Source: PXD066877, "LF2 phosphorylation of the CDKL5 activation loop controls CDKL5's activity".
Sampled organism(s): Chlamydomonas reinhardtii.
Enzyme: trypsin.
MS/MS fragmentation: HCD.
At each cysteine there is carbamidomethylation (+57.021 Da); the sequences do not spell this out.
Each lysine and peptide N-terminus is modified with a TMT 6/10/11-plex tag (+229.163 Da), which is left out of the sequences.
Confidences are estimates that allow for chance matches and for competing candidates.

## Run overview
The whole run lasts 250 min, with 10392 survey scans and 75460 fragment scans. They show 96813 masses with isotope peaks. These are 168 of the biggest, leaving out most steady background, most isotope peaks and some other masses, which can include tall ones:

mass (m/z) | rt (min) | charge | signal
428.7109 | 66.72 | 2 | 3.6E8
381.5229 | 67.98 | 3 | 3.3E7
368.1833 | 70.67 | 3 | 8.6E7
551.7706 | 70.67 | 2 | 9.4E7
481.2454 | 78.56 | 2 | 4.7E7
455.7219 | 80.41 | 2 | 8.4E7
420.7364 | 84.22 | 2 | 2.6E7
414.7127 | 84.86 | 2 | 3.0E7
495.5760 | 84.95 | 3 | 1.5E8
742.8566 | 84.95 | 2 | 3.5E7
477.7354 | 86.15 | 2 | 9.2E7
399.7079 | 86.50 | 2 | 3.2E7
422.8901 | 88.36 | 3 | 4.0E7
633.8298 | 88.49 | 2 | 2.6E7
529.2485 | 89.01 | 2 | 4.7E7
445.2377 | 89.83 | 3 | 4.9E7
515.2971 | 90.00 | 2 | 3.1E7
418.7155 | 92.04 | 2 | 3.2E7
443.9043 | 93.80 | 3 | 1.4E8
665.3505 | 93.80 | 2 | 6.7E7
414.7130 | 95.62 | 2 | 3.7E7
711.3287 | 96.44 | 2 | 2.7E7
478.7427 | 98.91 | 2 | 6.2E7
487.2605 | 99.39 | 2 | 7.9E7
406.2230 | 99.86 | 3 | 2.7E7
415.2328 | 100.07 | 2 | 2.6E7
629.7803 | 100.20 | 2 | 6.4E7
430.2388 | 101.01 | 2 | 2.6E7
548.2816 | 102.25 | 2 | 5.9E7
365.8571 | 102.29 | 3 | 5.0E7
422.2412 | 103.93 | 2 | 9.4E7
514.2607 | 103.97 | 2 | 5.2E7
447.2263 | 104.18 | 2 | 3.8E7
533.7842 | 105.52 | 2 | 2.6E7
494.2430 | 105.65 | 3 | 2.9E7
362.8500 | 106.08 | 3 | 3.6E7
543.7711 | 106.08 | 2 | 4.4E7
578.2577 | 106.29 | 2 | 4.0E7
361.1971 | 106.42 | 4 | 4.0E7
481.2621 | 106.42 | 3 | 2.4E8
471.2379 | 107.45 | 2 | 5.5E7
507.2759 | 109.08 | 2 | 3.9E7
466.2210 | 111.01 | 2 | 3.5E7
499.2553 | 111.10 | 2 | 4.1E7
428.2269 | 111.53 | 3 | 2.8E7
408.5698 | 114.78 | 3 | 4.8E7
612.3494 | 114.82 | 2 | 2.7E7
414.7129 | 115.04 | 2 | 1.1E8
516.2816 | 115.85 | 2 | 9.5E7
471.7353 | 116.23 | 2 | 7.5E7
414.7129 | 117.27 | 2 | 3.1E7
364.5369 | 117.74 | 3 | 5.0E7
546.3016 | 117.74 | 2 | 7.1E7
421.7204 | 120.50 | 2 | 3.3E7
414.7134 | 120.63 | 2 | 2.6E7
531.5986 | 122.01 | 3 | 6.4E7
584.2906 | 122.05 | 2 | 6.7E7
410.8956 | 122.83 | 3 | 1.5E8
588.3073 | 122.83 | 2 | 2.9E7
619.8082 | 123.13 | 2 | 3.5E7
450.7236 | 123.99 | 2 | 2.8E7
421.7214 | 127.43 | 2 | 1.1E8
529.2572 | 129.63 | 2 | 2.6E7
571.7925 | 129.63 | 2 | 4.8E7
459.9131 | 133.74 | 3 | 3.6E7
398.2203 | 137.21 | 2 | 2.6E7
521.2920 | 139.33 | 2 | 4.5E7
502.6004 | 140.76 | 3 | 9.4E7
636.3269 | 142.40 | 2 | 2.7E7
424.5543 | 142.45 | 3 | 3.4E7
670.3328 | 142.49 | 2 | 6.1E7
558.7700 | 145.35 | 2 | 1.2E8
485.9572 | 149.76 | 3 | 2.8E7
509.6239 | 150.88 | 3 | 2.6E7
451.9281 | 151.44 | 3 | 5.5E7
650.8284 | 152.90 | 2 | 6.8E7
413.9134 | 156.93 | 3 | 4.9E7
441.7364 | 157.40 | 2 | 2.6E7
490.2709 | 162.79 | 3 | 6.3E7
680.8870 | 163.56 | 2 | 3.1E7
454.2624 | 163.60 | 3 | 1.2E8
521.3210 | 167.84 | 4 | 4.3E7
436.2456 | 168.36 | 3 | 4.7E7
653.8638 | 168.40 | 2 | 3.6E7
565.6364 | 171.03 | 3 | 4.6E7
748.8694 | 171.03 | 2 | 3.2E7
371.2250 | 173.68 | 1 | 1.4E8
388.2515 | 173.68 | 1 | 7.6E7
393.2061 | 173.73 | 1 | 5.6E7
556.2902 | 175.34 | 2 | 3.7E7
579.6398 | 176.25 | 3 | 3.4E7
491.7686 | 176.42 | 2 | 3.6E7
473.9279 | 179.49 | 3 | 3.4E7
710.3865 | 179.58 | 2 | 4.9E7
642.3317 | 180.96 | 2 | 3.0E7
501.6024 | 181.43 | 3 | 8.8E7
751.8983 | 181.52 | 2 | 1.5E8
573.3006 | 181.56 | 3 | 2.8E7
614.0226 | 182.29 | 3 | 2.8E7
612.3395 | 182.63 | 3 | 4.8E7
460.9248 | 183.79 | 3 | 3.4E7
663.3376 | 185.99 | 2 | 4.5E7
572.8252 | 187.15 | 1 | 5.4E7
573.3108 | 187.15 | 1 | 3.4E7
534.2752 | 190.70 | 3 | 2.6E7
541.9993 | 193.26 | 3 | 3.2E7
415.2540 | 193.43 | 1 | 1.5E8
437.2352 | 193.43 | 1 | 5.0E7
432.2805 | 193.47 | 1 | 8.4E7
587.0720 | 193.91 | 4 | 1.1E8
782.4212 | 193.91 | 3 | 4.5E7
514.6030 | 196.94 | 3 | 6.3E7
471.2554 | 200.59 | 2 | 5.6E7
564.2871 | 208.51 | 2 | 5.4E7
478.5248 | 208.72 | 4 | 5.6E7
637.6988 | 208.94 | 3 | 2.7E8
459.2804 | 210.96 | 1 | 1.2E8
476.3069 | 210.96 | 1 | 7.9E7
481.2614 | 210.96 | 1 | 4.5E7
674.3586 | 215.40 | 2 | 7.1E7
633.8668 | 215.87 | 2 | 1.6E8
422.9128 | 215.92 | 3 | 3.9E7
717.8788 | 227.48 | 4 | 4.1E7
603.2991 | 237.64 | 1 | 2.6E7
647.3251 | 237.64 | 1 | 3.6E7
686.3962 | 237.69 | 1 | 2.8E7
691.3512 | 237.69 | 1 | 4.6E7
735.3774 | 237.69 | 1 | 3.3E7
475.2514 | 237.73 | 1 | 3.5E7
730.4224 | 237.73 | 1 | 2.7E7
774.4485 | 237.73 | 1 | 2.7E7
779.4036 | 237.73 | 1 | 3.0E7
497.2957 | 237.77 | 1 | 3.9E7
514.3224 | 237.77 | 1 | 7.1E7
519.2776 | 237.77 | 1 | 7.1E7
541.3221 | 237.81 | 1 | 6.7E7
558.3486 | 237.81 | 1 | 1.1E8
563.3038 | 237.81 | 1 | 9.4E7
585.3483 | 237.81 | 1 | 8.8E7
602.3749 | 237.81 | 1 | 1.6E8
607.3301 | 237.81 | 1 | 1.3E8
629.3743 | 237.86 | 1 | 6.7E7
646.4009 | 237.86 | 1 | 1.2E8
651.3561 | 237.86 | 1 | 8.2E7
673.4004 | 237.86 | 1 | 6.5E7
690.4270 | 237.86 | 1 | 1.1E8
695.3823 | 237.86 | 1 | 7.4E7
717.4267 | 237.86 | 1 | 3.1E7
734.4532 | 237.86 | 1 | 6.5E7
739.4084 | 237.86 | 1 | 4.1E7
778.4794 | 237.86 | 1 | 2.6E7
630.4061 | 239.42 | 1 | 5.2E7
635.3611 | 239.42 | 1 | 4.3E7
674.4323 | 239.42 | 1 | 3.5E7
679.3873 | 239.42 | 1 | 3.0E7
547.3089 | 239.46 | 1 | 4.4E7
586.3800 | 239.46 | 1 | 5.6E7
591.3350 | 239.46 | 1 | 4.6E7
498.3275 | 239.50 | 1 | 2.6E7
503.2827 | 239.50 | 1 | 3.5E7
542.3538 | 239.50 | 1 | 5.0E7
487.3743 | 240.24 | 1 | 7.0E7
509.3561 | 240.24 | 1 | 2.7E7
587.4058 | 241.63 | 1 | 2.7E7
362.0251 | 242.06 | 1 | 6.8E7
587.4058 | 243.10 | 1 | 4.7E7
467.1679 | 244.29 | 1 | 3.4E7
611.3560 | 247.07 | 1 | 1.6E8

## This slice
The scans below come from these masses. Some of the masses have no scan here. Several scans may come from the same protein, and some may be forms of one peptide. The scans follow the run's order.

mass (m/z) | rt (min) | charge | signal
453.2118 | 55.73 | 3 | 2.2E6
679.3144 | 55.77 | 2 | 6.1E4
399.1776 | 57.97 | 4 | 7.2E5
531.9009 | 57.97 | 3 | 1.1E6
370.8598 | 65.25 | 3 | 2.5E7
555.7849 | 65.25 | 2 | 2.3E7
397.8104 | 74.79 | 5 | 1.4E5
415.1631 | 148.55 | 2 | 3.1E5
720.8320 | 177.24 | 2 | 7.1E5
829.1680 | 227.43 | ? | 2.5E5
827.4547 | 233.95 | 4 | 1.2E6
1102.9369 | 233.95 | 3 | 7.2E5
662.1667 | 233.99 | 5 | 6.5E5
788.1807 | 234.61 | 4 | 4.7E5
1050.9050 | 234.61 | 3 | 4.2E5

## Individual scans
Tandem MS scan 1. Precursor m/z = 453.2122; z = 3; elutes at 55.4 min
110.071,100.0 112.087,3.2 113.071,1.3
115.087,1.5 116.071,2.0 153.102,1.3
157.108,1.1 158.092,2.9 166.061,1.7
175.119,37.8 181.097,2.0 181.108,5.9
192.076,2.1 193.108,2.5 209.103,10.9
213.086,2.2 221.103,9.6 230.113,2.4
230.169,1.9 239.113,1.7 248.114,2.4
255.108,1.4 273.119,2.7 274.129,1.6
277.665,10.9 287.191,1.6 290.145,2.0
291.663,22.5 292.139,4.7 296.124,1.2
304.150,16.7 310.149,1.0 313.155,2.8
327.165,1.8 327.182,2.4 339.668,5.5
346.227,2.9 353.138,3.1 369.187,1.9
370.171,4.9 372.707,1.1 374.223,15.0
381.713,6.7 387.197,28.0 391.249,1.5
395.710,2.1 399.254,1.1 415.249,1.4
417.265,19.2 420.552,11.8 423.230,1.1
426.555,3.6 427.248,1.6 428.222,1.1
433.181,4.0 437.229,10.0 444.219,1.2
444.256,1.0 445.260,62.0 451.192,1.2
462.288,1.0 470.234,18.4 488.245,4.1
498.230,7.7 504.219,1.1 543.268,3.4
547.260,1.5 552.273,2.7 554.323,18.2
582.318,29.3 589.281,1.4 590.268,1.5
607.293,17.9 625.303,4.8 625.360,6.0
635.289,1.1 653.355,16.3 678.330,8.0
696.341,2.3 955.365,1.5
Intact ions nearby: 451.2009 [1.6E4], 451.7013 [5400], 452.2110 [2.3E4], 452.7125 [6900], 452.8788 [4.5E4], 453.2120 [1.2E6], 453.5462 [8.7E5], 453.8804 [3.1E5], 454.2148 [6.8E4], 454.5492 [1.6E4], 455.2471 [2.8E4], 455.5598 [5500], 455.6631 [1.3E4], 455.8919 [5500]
Call: GSAHAHT(ph)PDR
Match probability: 99%
Fragment annotation:
175.119 y1
290.145 y2
387.197 y3
353.138 y5(2+)
287.191 b1
374.223 b2
445.260 b3
582.318 b4
291.663 b4(2+)
653.355 b5
327.182 b5(2+)
395.710 b6(2+)
157.108 y1-18
158.092 y1-17
273.119 y2-17
369.187 y3-18
370.171 y3-17
470.234 y4-98
607.293 y5-98
304.150 y5-98(2+)
678.330 y6-98
339.668 y6-98(2+)
427.248 b3-18
437.229 b7-98(2+)
543.268 b9-98(2+)
346.227 a2
417.265 a3
554.323 a4
625.360 a5
420.552 precursor-98(3+)
181.108 int. AH-28
209.103 int. AH
213.086 int. PD
110.071 imm. H
112.087 imm. R-17
230.169 whole tag

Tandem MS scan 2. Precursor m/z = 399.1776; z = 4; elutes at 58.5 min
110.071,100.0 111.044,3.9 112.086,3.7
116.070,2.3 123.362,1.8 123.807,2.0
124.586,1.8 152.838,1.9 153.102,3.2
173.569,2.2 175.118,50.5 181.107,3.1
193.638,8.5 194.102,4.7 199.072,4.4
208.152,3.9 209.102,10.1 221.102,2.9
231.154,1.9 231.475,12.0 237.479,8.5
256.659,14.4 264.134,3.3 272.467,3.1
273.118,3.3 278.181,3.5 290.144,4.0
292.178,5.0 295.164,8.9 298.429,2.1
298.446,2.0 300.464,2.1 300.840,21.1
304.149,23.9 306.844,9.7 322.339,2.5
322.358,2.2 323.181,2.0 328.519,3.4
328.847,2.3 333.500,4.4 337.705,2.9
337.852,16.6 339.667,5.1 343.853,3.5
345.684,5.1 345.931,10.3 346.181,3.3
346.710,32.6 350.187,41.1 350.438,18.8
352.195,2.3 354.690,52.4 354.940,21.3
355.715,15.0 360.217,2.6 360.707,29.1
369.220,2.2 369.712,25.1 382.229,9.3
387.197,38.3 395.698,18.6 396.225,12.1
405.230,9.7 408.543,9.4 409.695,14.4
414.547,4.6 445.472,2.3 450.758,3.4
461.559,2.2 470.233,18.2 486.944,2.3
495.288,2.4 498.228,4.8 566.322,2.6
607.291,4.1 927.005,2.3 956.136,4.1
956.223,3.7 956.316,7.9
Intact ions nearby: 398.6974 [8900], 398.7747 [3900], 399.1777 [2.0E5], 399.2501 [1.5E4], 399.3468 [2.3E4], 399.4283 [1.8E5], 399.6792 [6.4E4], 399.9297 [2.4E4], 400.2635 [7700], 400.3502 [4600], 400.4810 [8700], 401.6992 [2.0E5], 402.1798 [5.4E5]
Compared with scan 1, this peptide measures about 236.07 Da heavier. The peaks in common include scan 1's y1, y2 and y3. Moved by the same mass, divided by the ion's charge: that scan's b4(2+) to 409.695 (b5(2+) here).
Call: RGS(ph)AHAHT(ph)PDR
Match probability: 99%
Fragment annotation:
175.118 y1
290.144 y2
387.197 y3
194.102 y3(2+)
193.638 b1(2+)
409.695 b5(2+)
273.118 y2-17
470.233 y4-98
607.291 y5-98
304.149 y5-98(2+)
339.667 y6-98(2+)
256.659 b3-98(2+)
292.178 b4-98(2+)
360.707 b5-98(2+)
396.225 b6-98(2+)
181.107 int. AH-28
209.102 int. AH
110.071 imm. H
112.086 imm. R-17

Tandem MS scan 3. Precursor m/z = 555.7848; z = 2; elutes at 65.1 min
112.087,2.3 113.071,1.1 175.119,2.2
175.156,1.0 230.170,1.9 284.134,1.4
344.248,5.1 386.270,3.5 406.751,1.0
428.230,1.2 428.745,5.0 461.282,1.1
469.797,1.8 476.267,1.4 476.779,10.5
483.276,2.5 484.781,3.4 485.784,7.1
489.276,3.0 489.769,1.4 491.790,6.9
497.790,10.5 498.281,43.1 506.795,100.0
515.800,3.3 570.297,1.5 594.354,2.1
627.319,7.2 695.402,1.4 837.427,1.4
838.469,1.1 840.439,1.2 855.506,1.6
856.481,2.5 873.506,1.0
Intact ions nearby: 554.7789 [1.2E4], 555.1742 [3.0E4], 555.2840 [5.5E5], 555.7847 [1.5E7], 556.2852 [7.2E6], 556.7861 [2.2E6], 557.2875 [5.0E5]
Call: RGPATGS(ph)R
Match probability: 70%
Next best: RGPAT(ph)GSR - 20%
Positional isomers that this scan does not fully resolve.
Fragment annotation (best match):
175.119 y1
386.270 b1
570.297 y6-98
627.319 y7-98
594.354 b4-17
695.402 b5-17
838.469 b7-98
506.795 precursor-98(2+)
112.087 imm. R-17
230.170 whole tag

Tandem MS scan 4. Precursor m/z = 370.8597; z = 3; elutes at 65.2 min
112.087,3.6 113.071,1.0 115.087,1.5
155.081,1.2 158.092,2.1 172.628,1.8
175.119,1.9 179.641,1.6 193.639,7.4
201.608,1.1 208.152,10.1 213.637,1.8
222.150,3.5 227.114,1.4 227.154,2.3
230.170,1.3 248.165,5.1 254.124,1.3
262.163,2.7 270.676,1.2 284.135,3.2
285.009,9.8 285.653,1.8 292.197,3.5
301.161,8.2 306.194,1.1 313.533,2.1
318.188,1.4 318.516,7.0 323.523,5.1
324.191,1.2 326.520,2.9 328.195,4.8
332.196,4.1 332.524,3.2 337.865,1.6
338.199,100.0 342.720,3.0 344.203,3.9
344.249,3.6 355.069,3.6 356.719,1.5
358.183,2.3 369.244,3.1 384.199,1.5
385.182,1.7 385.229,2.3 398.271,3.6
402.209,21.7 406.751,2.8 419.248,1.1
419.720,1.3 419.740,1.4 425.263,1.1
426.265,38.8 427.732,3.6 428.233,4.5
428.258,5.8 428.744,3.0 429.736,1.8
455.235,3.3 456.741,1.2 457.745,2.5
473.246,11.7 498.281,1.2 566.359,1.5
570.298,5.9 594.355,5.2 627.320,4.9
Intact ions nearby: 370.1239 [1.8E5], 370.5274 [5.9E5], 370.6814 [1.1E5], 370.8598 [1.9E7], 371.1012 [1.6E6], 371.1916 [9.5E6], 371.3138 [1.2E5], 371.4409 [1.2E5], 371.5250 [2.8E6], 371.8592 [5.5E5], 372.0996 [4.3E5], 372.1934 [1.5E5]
Call: RGPATGS(ph)R
Match probability: 98%
Fragment annotation:
175.119 y1
193.639 b1(2+)
222.150 b2(2+)
270.676 b3(2+)
306.194 b4(2+)
356.719 b5(2+)
385.229 b6(2+)
158.092 y1-17
301.161 y3-98
402.209 y4-98
201.608 y4-98(2+)
473.246 y5-98
570.298 y6-98
285.653 y6-98(2+)
627.320 y7-98
426.265 b2-17
213.637 b2-17(2+)
262.163 b3-17(2+)
594.355 b4-17
419.740 b7-98(2+)
338.199 precursor-98(3+)
155.081 int. GP
112.087 imm. R-17
230.170 whole tag

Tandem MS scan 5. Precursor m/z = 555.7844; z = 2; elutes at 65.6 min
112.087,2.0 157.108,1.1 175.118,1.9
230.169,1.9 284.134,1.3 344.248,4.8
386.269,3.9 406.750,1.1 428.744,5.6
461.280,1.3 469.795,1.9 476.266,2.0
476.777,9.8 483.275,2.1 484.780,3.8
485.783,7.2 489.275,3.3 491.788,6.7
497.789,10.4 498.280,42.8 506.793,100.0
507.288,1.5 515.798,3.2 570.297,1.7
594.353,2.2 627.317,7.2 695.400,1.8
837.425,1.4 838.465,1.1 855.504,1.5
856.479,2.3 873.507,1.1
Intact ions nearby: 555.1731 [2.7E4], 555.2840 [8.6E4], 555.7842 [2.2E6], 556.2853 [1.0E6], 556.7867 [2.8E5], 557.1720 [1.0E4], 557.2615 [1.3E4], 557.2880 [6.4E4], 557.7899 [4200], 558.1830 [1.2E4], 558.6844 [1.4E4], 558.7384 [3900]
Call: RGPATGS(ph)R
Match probability: 65%
Next best: RGPAT(ph)GSR - 25%
Positional isomers that this scan does not fully resolve.
Fragment annotation (best match):
175.118 y1
386.269 b1
157.108 y1-18
570.297 y6-98
627.317 y7-98
594.353 b4-17
695.400 b5-17
838.465 b7-98
506.793 precursor-98(2+)
112.087 imm. R-17
230.169 whole tag

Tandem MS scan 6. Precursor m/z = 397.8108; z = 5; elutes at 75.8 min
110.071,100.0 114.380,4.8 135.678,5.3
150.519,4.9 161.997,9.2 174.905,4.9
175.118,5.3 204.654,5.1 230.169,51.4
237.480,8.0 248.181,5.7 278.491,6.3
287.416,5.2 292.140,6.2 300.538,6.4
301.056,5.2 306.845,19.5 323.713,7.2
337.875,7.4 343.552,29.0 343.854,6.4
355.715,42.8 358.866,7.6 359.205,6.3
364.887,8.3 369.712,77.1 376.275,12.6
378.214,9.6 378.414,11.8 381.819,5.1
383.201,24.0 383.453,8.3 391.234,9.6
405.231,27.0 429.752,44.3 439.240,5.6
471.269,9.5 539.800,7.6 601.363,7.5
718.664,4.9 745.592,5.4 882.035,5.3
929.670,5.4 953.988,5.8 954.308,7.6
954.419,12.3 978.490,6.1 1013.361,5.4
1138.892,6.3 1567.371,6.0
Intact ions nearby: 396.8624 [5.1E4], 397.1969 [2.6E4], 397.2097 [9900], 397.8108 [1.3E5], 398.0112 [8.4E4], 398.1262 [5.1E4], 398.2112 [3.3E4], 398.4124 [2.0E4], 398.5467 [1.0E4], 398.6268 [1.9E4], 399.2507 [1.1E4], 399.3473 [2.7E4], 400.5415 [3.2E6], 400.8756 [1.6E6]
Call: RGSAHAHT(ph)PDRNK
Match probability: 99%
Fragment annotation:
376.275 y1
323.713 y3(2+)
429.752 y5(2+)
601.363 b4
369.712 b5(2+)
405.231 b6(2+)
471.269 y6-98(2+)
539.800 y7-98(2+)
378.214 precursor-98(5+)
110.071 imm. H
230.169 whole tag
378.414 precursor-98(5+) iso1

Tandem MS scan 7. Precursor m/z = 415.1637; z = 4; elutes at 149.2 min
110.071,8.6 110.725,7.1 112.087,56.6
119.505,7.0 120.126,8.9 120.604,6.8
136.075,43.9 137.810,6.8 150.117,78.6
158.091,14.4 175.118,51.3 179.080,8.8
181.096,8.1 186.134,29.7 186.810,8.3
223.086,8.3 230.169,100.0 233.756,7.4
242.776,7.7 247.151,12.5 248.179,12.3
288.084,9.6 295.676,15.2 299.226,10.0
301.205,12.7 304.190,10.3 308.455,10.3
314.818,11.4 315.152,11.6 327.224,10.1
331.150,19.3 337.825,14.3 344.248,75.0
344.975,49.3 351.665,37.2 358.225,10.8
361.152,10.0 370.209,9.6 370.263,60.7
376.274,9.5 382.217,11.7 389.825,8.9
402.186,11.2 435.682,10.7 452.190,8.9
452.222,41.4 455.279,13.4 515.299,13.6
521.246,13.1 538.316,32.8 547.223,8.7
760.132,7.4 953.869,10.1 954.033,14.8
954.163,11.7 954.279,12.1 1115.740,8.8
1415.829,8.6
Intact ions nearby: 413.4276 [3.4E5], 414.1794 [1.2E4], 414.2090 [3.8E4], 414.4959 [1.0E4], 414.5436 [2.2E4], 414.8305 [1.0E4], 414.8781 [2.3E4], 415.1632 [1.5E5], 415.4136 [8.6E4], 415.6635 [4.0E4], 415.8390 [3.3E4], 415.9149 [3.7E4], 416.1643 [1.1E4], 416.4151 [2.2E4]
Call: unidentified

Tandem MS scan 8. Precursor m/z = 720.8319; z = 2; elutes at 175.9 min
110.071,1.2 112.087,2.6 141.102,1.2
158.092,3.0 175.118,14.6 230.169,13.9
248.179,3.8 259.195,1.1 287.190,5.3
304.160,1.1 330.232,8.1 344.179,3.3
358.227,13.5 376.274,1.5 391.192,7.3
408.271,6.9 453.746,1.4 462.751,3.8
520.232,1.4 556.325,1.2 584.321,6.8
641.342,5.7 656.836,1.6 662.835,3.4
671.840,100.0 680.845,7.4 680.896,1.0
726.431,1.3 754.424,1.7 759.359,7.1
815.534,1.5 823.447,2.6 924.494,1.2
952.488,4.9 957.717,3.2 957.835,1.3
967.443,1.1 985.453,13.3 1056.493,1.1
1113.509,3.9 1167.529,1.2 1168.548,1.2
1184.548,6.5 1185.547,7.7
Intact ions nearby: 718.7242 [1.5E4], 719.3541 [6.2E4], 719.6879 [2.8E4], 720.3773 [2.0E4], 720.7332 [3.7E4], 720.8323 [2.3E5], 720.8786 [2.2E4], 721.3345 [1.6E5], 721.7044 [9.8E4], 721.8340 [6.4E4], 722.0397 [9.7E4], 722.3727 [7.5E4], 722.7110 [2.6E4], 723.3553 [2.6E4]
Call: GAPEGLS(ph)ESER
Match probability: 99%
Fragment annotation:
175.118 y1
304.160 y2
391.192 y3
520.232 y4
287.190 b1
358.227 b2
584.321 b4
641.342 b5
754.424 b6
158.092 y1-17
759.359 y7-98
985.453 y9-98
1056.493 y10-98
823.447 b7-98
952.488 b8-98
259.195 a1
330.232 a2
556.325 a4
726.431 a6
671.840 precursor-98(2+)
112.087 imm. R-17
230.169 whole tag

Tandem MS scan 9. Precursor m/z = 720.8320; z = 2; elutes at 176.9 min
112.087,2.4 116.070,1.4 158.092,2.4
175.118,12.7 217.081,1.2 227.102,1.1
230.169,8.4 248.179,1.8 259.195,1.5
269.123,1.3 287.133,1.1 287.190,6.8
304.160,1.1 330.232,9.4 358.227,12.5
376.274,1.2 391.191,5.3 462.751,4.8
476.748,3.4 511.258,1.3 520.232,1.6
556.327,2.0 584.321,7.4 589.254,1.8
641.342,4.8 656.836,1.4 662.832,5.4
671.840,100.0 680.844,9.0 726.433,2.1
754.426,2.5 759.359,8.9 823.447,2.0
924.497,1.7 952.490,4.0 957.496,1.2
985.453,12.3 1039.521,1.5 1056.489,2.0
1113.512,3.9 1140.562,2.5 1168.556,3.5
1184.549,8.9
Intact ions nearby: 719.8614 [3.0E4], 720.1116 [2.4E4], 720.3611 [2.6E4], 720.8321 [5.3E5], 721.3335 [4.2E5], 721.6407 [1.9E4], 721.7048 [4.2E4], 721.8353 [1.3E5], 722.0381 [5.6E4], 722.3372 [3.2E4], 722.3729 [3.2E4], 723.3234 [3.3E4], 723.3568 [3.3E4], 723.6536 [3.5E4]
The same precursor as scan 8. Recurring here: scan 8's b2, b4, b5, b6, y1, y2, y3 and y4.
Call: GAPEGLS(ph)ESER
Match probability: 99%
Fragment annotation:
175.118 y1
304.160 y2
391.191 y3
520.232 y4
287.190 b1
358.227 b2
584.321 b4
641.342 b5
754.426 b6
158.092 y1-17
287.133 y2-17
589.254 y5-98
759.359 y7-98
985.453 y9-98
1056.489 y10-98
823.447 b7-98
952.490 b8-98
1039.521 b9-98
1168.556 b10-98
259.195 a1
330.232 a2
556.327 a4
726.433 a6
671.840 precursor-98(2+)
217.081 int. ES
227.102 int. PE
112.087 imm. R-17
230.169 whole tag

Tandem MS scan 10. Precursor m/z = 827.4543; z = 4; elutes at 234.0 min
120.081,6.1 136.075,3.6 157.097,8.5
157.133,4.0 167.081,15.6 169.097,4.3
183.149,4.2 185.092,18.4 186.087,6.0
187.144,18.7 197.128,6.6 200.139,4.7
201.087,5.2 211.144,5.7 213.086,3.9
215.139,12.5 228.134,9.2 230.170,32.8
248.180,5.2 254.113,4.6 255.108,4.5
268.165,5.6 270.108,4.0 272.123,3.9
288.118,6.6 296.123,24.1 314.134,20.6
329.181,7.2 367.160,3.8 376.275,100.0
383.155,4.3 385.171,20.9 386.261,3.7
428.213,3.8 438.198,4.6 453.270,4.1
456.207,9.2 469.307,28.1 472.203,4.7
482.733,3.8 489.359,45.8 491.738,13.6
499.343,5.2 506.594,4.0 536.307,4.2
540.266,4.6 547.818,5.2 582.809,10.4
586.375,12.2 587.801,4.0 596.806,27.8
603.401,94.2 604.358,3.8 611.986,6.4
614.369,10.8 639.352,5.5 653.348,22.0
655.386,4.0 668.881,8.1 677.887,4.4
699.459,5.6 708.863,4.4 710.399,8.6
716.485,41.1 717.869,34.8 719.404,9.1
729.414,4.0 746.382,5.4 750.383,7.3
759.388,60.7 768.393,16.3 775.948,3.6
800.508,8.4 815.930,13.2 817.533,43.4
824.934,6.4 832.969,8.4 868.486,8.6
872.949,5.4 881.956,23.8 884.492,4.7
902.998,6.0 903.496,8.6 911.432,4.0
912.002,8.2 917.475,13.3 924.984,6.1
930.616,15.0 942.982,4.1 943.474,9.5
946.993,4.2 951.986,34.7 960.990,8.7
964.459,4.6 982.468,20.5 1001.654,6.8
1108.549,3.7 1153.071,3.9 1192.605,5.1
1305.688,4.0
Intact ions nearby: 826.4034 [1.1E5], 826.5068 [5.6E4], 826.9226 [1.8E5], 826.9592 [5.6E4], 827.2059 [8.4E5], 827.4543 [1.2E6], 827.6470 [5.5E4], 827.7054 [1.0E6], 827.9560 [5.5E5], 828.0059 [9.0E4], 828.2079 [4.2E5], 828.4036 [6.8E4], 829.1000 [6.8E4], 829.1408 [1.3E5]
Call: RT(ph)WTGAPLLETINASPSEAALTLNIK as its M+1 isotope
Match probability: 50%
Next best: RTWT(ph)GAPLLETINASPSEAALTLNIK as its M+1 isotope - 45%
Positional isomers that this scan does not fully resolve.
Fragment annotation (best match):
376.275 y1
489.359 y2
603.401 y3
716.485 y4
817.533 y5
930.616 y6
1001.654 y7
911.432 b5
982.468 b6
491.738 b6(2+)
540.266 b7(2+)
1192.605 b8
596.806 b8(2+)
1305.688 b9
653.348 b9(2+)
717.869 b10(2+)
768.393 b11(2+)
824.934 b12(2+)
881.956 b13(2+)
917.475 b14(2+)
960.990 b15(2+)
1153.071 b19(2+)
586.375 y3-17
699.459 y4-17
800.508 y5-17
469.307 b2-98
655.386 b3-98
884.492 b6-98
964.459 b6-18
482.733 b6-18(2+)
547.818 b8-98(2+)
587.801 b8-18(2+)
604.358 b9-98(2+)
668.881 b10-98(2+)
708.863 b10-18(2+)
719.404 b11-98(2+)
759.388 b11-18(2+)
775.948 b12-98(2+)
815.930 b12-18(2+)
832.969 b13-98(2+)
872.949 b13-18(2+)
868.486 b14-98(2+)
912.002 b15-98(2+)
951.986 b15-18(2+)
1108.549 b18-18(2+)
157.097 int. SP-28
167.081 int. SP-18
169.097 int. AP
183.149 int. PL-28
185.092 int. SP
186.087 int. NA
187.144 int. TI-28
197.128 int. TI-18
200.139 int. IN-28
201.087 int. EA
211.144 int. PL
215.139 int. TI
228.134 int. IN
254.113 int. SPS-18
270.108 int. SEA-18
272.123 int. SPS
288.118 int. SEA
296.123 int. PSE-18
314.134 int. PSE
329.181 int. TIN
385.171 int. PSEA
453.270 int. PLLE
456.207 int. PSEAA
230.170 whole tag

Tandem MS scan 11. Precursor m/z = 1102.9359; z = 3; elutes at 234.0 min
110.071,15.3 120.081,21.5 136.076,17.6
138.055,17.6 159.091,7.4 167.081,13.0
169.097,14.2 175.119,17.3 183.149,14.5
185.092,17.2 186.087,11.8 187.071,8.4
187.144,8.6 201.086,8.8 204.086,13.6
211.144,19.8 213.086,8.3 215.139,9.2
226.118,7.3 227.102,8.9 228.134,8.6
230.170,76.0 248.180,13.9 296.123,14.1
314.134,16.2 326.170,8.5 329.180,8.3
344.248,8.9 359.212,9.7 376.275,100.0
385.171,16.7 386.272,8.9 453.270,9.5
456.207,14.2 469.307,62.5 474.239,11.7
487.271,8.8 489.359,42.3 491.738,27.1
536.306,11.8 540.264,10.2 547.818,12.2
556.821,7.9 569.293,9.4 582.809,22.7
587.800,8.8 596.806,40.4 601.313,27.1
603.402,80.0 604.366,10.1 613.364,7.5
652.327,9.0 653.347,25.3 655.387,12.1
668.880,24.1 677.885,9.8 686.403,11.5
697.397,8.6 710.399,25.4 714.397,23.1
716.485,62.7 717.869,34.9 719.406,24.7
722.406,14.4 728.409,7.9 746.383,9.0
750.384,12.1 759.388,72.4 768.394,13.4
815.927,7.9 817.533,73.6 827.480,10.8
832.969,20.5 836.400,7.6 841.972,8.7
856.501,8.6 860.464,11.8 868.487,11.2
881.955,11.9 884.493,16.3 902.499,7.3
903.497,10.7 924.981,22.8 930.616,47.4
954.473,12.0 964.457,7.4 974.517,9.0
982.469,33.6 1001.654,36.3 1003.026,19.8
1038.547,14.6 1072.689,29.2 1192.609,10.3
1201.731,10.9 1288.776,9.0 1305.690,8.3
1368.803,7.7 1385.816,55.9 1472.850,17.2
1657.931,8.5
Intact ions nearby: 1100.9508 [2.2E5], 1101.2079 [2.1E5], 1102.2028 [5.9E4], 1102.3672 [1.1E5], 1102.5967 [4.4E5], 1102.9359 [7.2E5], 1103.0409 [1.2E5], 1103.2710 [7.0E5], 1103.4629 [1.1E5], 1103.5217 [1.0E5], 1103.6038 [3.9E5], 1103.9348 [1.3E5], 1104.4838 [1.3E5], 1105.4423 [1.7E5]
Call: RT(ph)WTGAPLLETINASPSEAALTLNIK as its M+1 isotope
Match probability: 80%
Next best: RTWT(ph)GAPLLETINASPSEAALTLNIK as its M+1 isotope - 20%
Positional isomers that this scan does not fully resolve.
Fragment annotation (best match):
376.275 y1
489.359 y2
603.402 y3
716.485 y4
817.533 y5
930.616 y6
1001.654 y7
1072.689 y8
1201.731 y9
1288.776 y10
1385.816 y11
1472.850 y12
1657.931 y14
386.272 b1
982.469 b6
491.738 b6(2+)
540.264 b7(2+)
1192.609 b8
596.806 b8(2+)
1305.690 b9
653.347 b9(2+)
717.869 b10(2+)
768.394 b11(2+)
881.955 b13(2+)
1368.803 y11-17
728.409 y12-17(2+)
469.307 b2-98
655.387 b3-98
836.400 b4-18
884.493 b6-98
964.457 b6-18
547.818 b8-98(2+)
587.800 b8-18(2+)
604.366 b9-98(2+)
668.880 b10-98(2+)
719.406 b11-98(2+)
759.388 b11-18(2+)
815.927 b12-18(2+)
832.969 b13-98(2+)
868.487 b14-98(2+)
954.473 a6
167.081 int. SP-18
169.097 int. AP
183.149 int. PL-28
185.092 int. SP
186.087 int. NA
187.144 int. TI-28
201.086 int. EA
211.144 int. PL
215.139 int. TI
226.118 int. GAP
228.134 int. IN
296.123 int. PSE-18
314.134 int. PSE
329.180 int. TIN
385.171 int. PSEA
453.270 int. PLLE
456.207 int. PSEAA
569.293 int. PSEAAL
159.091 imm. W
230.170 whole tag

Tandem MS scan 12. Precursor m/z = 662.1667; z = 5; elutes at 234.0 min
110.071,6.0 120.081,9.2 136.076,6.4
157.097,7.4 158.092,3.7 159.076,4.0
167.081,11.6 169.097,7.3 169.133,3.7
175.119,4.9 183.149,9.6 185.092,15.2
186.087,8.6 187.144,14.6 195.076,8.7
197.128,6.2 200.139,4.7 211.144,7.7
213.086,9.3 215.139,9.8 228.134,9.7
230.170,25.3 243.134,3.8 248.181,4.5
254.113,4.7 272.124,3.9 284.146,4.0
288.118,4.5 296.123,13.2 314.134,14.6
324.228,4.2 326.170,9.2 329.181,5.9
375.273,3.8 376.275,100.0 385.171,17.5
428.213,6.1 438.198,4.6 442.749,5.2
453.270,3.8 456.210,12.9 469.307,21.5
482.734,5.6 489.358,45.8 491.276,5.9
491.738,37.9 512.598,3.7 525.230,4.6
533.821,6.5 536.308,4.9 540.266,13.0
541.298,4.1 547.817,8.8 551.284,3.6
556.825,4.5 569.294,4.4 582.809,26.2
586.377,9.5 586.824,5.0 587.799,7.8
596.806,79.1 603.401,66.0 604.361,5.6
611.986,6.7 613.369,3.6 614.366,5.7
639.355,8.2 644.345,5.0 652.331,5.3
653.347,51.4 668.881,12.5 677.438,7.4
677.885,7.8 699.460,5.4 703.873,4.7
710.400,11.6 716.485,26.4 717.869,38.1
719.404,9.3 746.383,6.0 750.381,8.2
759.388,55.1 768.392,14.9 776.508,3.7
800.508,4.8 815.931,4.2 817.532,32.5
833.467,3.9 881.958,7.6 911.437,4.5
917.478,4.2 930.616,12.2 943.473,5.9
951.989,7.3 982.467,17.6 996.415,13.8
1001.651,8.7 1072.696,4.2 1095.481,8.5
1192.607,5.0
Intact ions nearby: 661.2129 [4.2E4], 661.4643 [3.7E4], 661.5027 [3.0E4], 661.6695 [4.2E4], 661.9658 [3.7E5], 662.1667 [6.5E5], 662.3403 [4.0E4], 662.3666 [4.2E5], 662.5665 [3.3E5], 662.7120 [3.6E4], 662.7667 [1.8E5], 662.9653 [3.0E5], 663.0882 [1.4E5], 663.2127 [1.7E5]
Call: RT(ph)WTGAPLLETINASPSEAALTLNIK as its M+1 isotope
Match probability: 55%
Next best: RTWT(ph)GAPLLETINASPSEAALTLNIK as its M+1 isotope - 40%
Positional isomers that this scan does not fully resolve.
Fragment annotation (best match):
376.275 y1
489.358 y2
603.401 y3
716.485 y4
817.532 y5
930.616 y6
1001.651 y7
1072.696 y8
284.146 b2(2+)
911.437 b5
982.467 b6
491.738 b6(2+)
540.266 b7(2+)
1192.607 b8
596.806 b8(2+)
653.347 b9(2+)
717.869 b10(2+)
768.392 b11(2+)
881.958 b13(2+)
917.478 b14(2+)
586.377 y3-17
699.460 y4-17
800.508 y5-17
469.307 b2-98
442.749 b6-98(2+)
482.734 b6-18(2+)
491.276 b7-98(2+)
547.817 b8-98(2+)
587.799 b8-18(2+)
604.361 b9-98(2+)
644.345 b9-18(2+)
668.881 b10-98(2+)
719.404 b11-98(2+)
759.388 b11-18(2+)
815.931 b12-18(2+)
951.989 b15-18(2+)
157.097 int. SP-28
158.092 int. NA-28
159.076 int. TG
167.081 int. SP-18
169.097 int. AP
183.149 int. PL-28
185.092 int. SP
186.087 int. NA
187.144 int. TI-28
197.128 int. TI-18
200.139 int. IN-28
211.144 int. PL
215.139 int. TI
228.134 int. IN
243.134 int. LE
254.113 int. SPS-18
272.124 int. SPS
288.118 int. SEA
296.123 int. PSE-18
314.134 int. PSE
324.228 int. PLL
329.181 int. TIN
385.171 int. PSEA
453.270 int. PLLE
456.210 int. PSEAA
569.294 int. PSEAAL
230.170 whole tag

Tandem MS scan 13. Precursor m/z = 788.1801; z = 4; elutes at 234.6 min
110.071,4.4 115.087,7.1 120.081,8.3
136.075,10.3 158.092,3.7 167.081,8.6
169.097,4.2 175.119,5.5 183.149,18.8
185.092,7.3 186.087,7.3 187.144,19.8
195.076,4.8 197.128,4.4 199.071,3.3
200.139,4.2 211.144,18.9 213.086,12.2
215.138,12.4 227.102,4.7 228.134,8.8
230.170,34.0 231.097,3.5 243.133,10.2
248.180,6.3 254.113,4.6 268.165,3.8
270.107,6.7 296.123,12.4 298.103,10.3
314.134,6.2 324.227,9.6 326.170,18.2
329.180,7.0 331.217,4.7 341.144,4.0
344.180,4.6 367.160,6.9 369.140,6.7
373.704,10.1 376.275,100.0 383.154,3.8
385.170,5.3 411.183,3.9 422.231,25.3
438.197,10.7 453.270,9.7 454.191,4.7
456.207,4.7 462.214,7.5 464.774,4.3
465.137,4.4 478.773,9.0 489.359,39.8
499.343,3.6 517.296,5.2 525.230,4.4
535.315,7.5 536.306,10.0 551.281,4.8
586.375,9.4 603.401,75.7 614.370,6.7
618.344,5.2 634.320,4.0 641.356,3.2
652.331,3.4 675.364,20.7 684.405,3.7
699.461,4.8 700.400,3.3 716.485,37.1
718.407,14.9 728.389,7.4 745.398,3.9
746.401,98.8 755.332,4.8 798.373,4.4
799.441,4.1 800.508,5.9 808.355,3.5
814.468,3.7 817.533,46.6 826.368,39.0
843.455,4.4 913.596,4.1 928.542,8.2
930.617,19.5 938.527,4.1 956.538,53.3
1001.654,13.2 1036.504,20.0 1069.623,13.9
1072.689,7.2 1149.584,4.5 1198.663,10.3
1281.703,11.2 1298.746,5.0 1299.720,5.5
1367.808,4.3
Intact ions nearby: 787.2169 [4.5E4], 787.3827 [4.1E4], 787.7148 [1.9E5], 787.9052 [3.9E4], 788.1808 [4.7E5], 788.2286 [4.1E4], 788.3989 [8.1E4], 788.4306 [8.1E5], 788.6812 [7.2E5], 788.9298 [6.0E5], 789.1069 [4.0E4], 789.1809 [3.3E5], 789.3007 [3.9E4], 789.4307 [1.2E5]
Call: TWTGAPLLETINASPS(ph)EAALTLNIK
Match probability: 70%
Next best: TWTGAPLLETINAS(ph)PSEAALTLNIK - 30%
Positional isomers that this scan does not fully resolve.
Fragment annotation (best match):
376.275 y1
489.359 y2
603.401 y3
716.485 y4
817.533 y5
930.617 y6
1001.654 y7
1072.689 y8
331.217 b1
517.296 b2
618.344 b3
675.364 b4
746.401 b5
843.455 b6
956.538 b7
1069.623 b8
1198.663 b9
1299.720 b10
586.375 y3-17
699.461 y4-17
800.508 y5-17
913.596 y6-17
1367.808 y11-98
684.405 y11-98(2+)
728.389 b5-18
938.527 b7-18
1281.703 b10-18
718.407 a5
928.542 a7
158.092 int. NA-28
167.081 int. SP-18
169.097 int. AP
183.149 int. PL-28
185.092 int. SP
186.087 int. NA
187.144 int. TI-28
197.128 int. TI-18
200.139 int. IN-28
211.144 int. PL
213.086 int. ET-18
215.138 int. TI
228.134 int. IN
231.097 int. ET
243.133 int. LE
324.227 int. PLL
326.170 int. LET-18
329.180 int. TIN
344.180 int. LET
453.270 int. PLLE
465.137 int. PS(ph)EA
230.170 whole tag

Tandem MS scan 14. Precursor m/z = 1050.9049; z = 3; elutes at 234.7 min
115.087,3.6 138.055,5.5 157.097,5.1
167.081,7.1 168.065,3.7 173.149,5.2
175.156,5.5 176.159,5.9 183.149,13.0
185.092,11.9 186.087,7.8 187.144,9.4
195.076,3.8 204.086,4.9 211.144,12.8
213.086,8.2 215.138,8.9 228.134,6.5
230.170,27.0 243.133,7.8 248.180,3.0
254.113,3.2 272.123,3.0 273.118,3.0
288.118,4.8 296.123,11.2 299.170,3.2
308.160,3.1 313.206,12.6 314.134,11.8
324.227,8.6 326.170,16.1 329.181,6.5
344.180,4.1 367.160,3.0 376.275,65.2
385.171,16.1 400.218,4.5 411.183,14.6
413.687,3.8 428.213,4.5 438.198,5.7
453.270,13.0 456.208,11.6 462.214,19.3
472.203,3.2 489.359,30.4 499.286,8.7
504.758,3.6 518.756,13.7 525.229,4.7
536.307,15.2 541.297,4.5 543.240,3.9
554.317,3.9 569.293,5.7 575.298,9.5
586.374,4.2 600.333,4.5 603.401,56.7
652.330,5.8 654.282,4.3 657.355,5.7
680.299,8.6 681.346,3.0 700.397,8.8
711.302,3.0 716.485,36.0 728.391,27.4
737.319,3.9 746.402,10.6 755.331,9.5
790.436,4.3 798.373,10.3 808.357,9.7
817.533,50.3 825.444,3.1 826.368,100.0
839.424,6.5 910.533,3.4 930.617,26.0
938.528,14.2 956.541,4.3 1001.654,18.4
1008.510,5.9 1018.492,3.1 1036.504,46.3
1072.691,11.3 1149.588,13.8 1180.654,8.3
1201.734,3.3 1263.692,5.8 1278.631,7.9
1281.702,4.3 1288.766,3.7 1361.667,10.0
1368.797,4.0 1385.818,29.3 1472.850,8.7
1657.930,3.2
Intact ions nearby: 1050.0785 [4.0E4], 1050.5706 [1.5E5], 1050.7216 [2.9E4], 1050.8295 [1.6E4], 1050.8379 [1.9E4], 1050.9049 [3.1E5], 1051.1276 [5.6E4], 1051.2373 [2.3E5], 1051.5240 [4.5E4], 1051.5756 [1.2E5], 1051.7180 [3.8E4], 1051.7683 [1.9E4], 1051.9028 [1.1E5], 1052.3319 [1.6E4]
Call: T(ph)WTGAPLLETINASPSEAALTLNIK as its M+1 isotope
Match probability: 99%
Fragment annotation:
376.275 y1
489.359 y2
603.401 y3
716.485 y4
817.533 y5
930.617 y6
1001.654 y7
1072.691 y8
1201.734 y9
1288.766 y10
1385.818 y11
1472.850 y12
1657.930 y14
411.183 b1
755.331 b4
826.368 b5
1036.504 b7
1149.588 b8
1278.631 b9
586.374 y3-17
1368.797 y11-17
499.286 b2-98
600.333 b3-98
680.299 b3-18
657.355 b4-98
737.319 b4-18
728.391 b5-98
808.357 b5-18
825.444 b6-98
938.528 b7-98
1018.492 b7-18
1180.654 b9-98
1281.702 b10-98
1361.667 b10-18
798.373 a5
1008.510 a7
157.097 int. SP-28
167.081 int. SP-18
183.149 int. PL-28
185.092 int. SP
186.087 int. NA
187.144 int. TI-28
211.144 int. PL
215.138 int. TI
228.134 int. IN
243.133 int. LE
254.113 int. SPS-18
272.123 int. SPS
273.118 int. NAS
288.118 int. SEA
296.123 int. PSE-18
299.170 int. INA
314.134 int. PSE
324.227 int. PLL
326.170 int. LET-18
329.181 int. TIN
344.180 int. LET
385.171 int. PSEA
400.218 int. TINA
453.270 int. PLLE
456.208 int. PSEAA
554.317 int. PLLET
569.293 int. PSEAAL
230.170 whole tag

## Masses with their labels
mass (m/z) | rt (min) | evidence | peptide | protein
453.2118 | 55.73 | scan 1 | GSAHAHT(ph)PDR | Uncharacterized protein (A8IPZ5)
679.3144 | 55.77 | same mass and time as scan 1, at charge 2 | GSAHAHT(ph)PDR | Uncharacterized protein (A8IPZ5)
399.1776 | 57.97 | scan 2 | RGS(ph)AHAHT(ph)PDR | Uncharacterized protein (A8IPZ5)
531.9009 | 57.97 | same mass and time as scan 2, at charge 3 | RGS(ph)AHAHT(ph)PDR | Uncharacterized protein (A8IPZ5)
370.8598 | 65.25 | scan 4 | RGPATGS(ph)R | Uncharacterized protein (A8IPZ5)
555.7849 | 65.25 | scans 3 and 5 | RGPATGS(ph)R (site uncertain) | Uncharacterized protein (A8IPZ5)
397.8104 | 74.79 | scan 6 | RGSAHAHT(ph)PDRNK | Uncharacterized protein (A8IPZ5)
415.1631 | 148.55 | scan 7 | unknown | -
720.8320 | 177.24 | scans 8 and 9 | GAPEGLS(ph)ESER | Uncharacterized protein (A8IPZ5)
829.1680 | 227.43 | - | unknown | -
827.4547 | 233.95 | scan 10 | RT(ph)WTGAPLLETINASPSEAALTLNIK as its M+1 isotope (site uncertain) | Uncharacterized protein (A8IPZ5)
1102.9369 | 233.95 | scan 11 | RT(ph)WTGAPLLETINASPSEAALTLNIK as its M+1 isotope (site uncertain) | Uncharacterized protein (A8IPZ5)
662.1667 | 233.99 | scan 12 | RT(ph)WTGAPLLETINASPSEAALTLNIK as its M+1 isotope (site uncertain) | Uncharacterized protein (A8IPZ5)
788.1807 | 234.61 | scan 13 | TWTGAPLLETINASPS(ph)EAALTLNIK (site uncertain) | Uncharacterized protein (A8IPZ5)
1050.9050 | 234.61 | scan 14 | T(ph)WTGAPLLETINASPSEAALTLNIK as its M+1 isotope | Uncharacterized protein (A8IPZ5)

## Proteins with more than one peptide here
- Scans 1, 2, 3, 4, 5, 6, 8, 9, 10, 11, 12, 13 and 14: 7 peptides of Uncharacterized protein (CHLRE_17g703850v5, A8IPZ5). These scans cover residues 491-511, 632-642 and 651-676 of its 749 residues.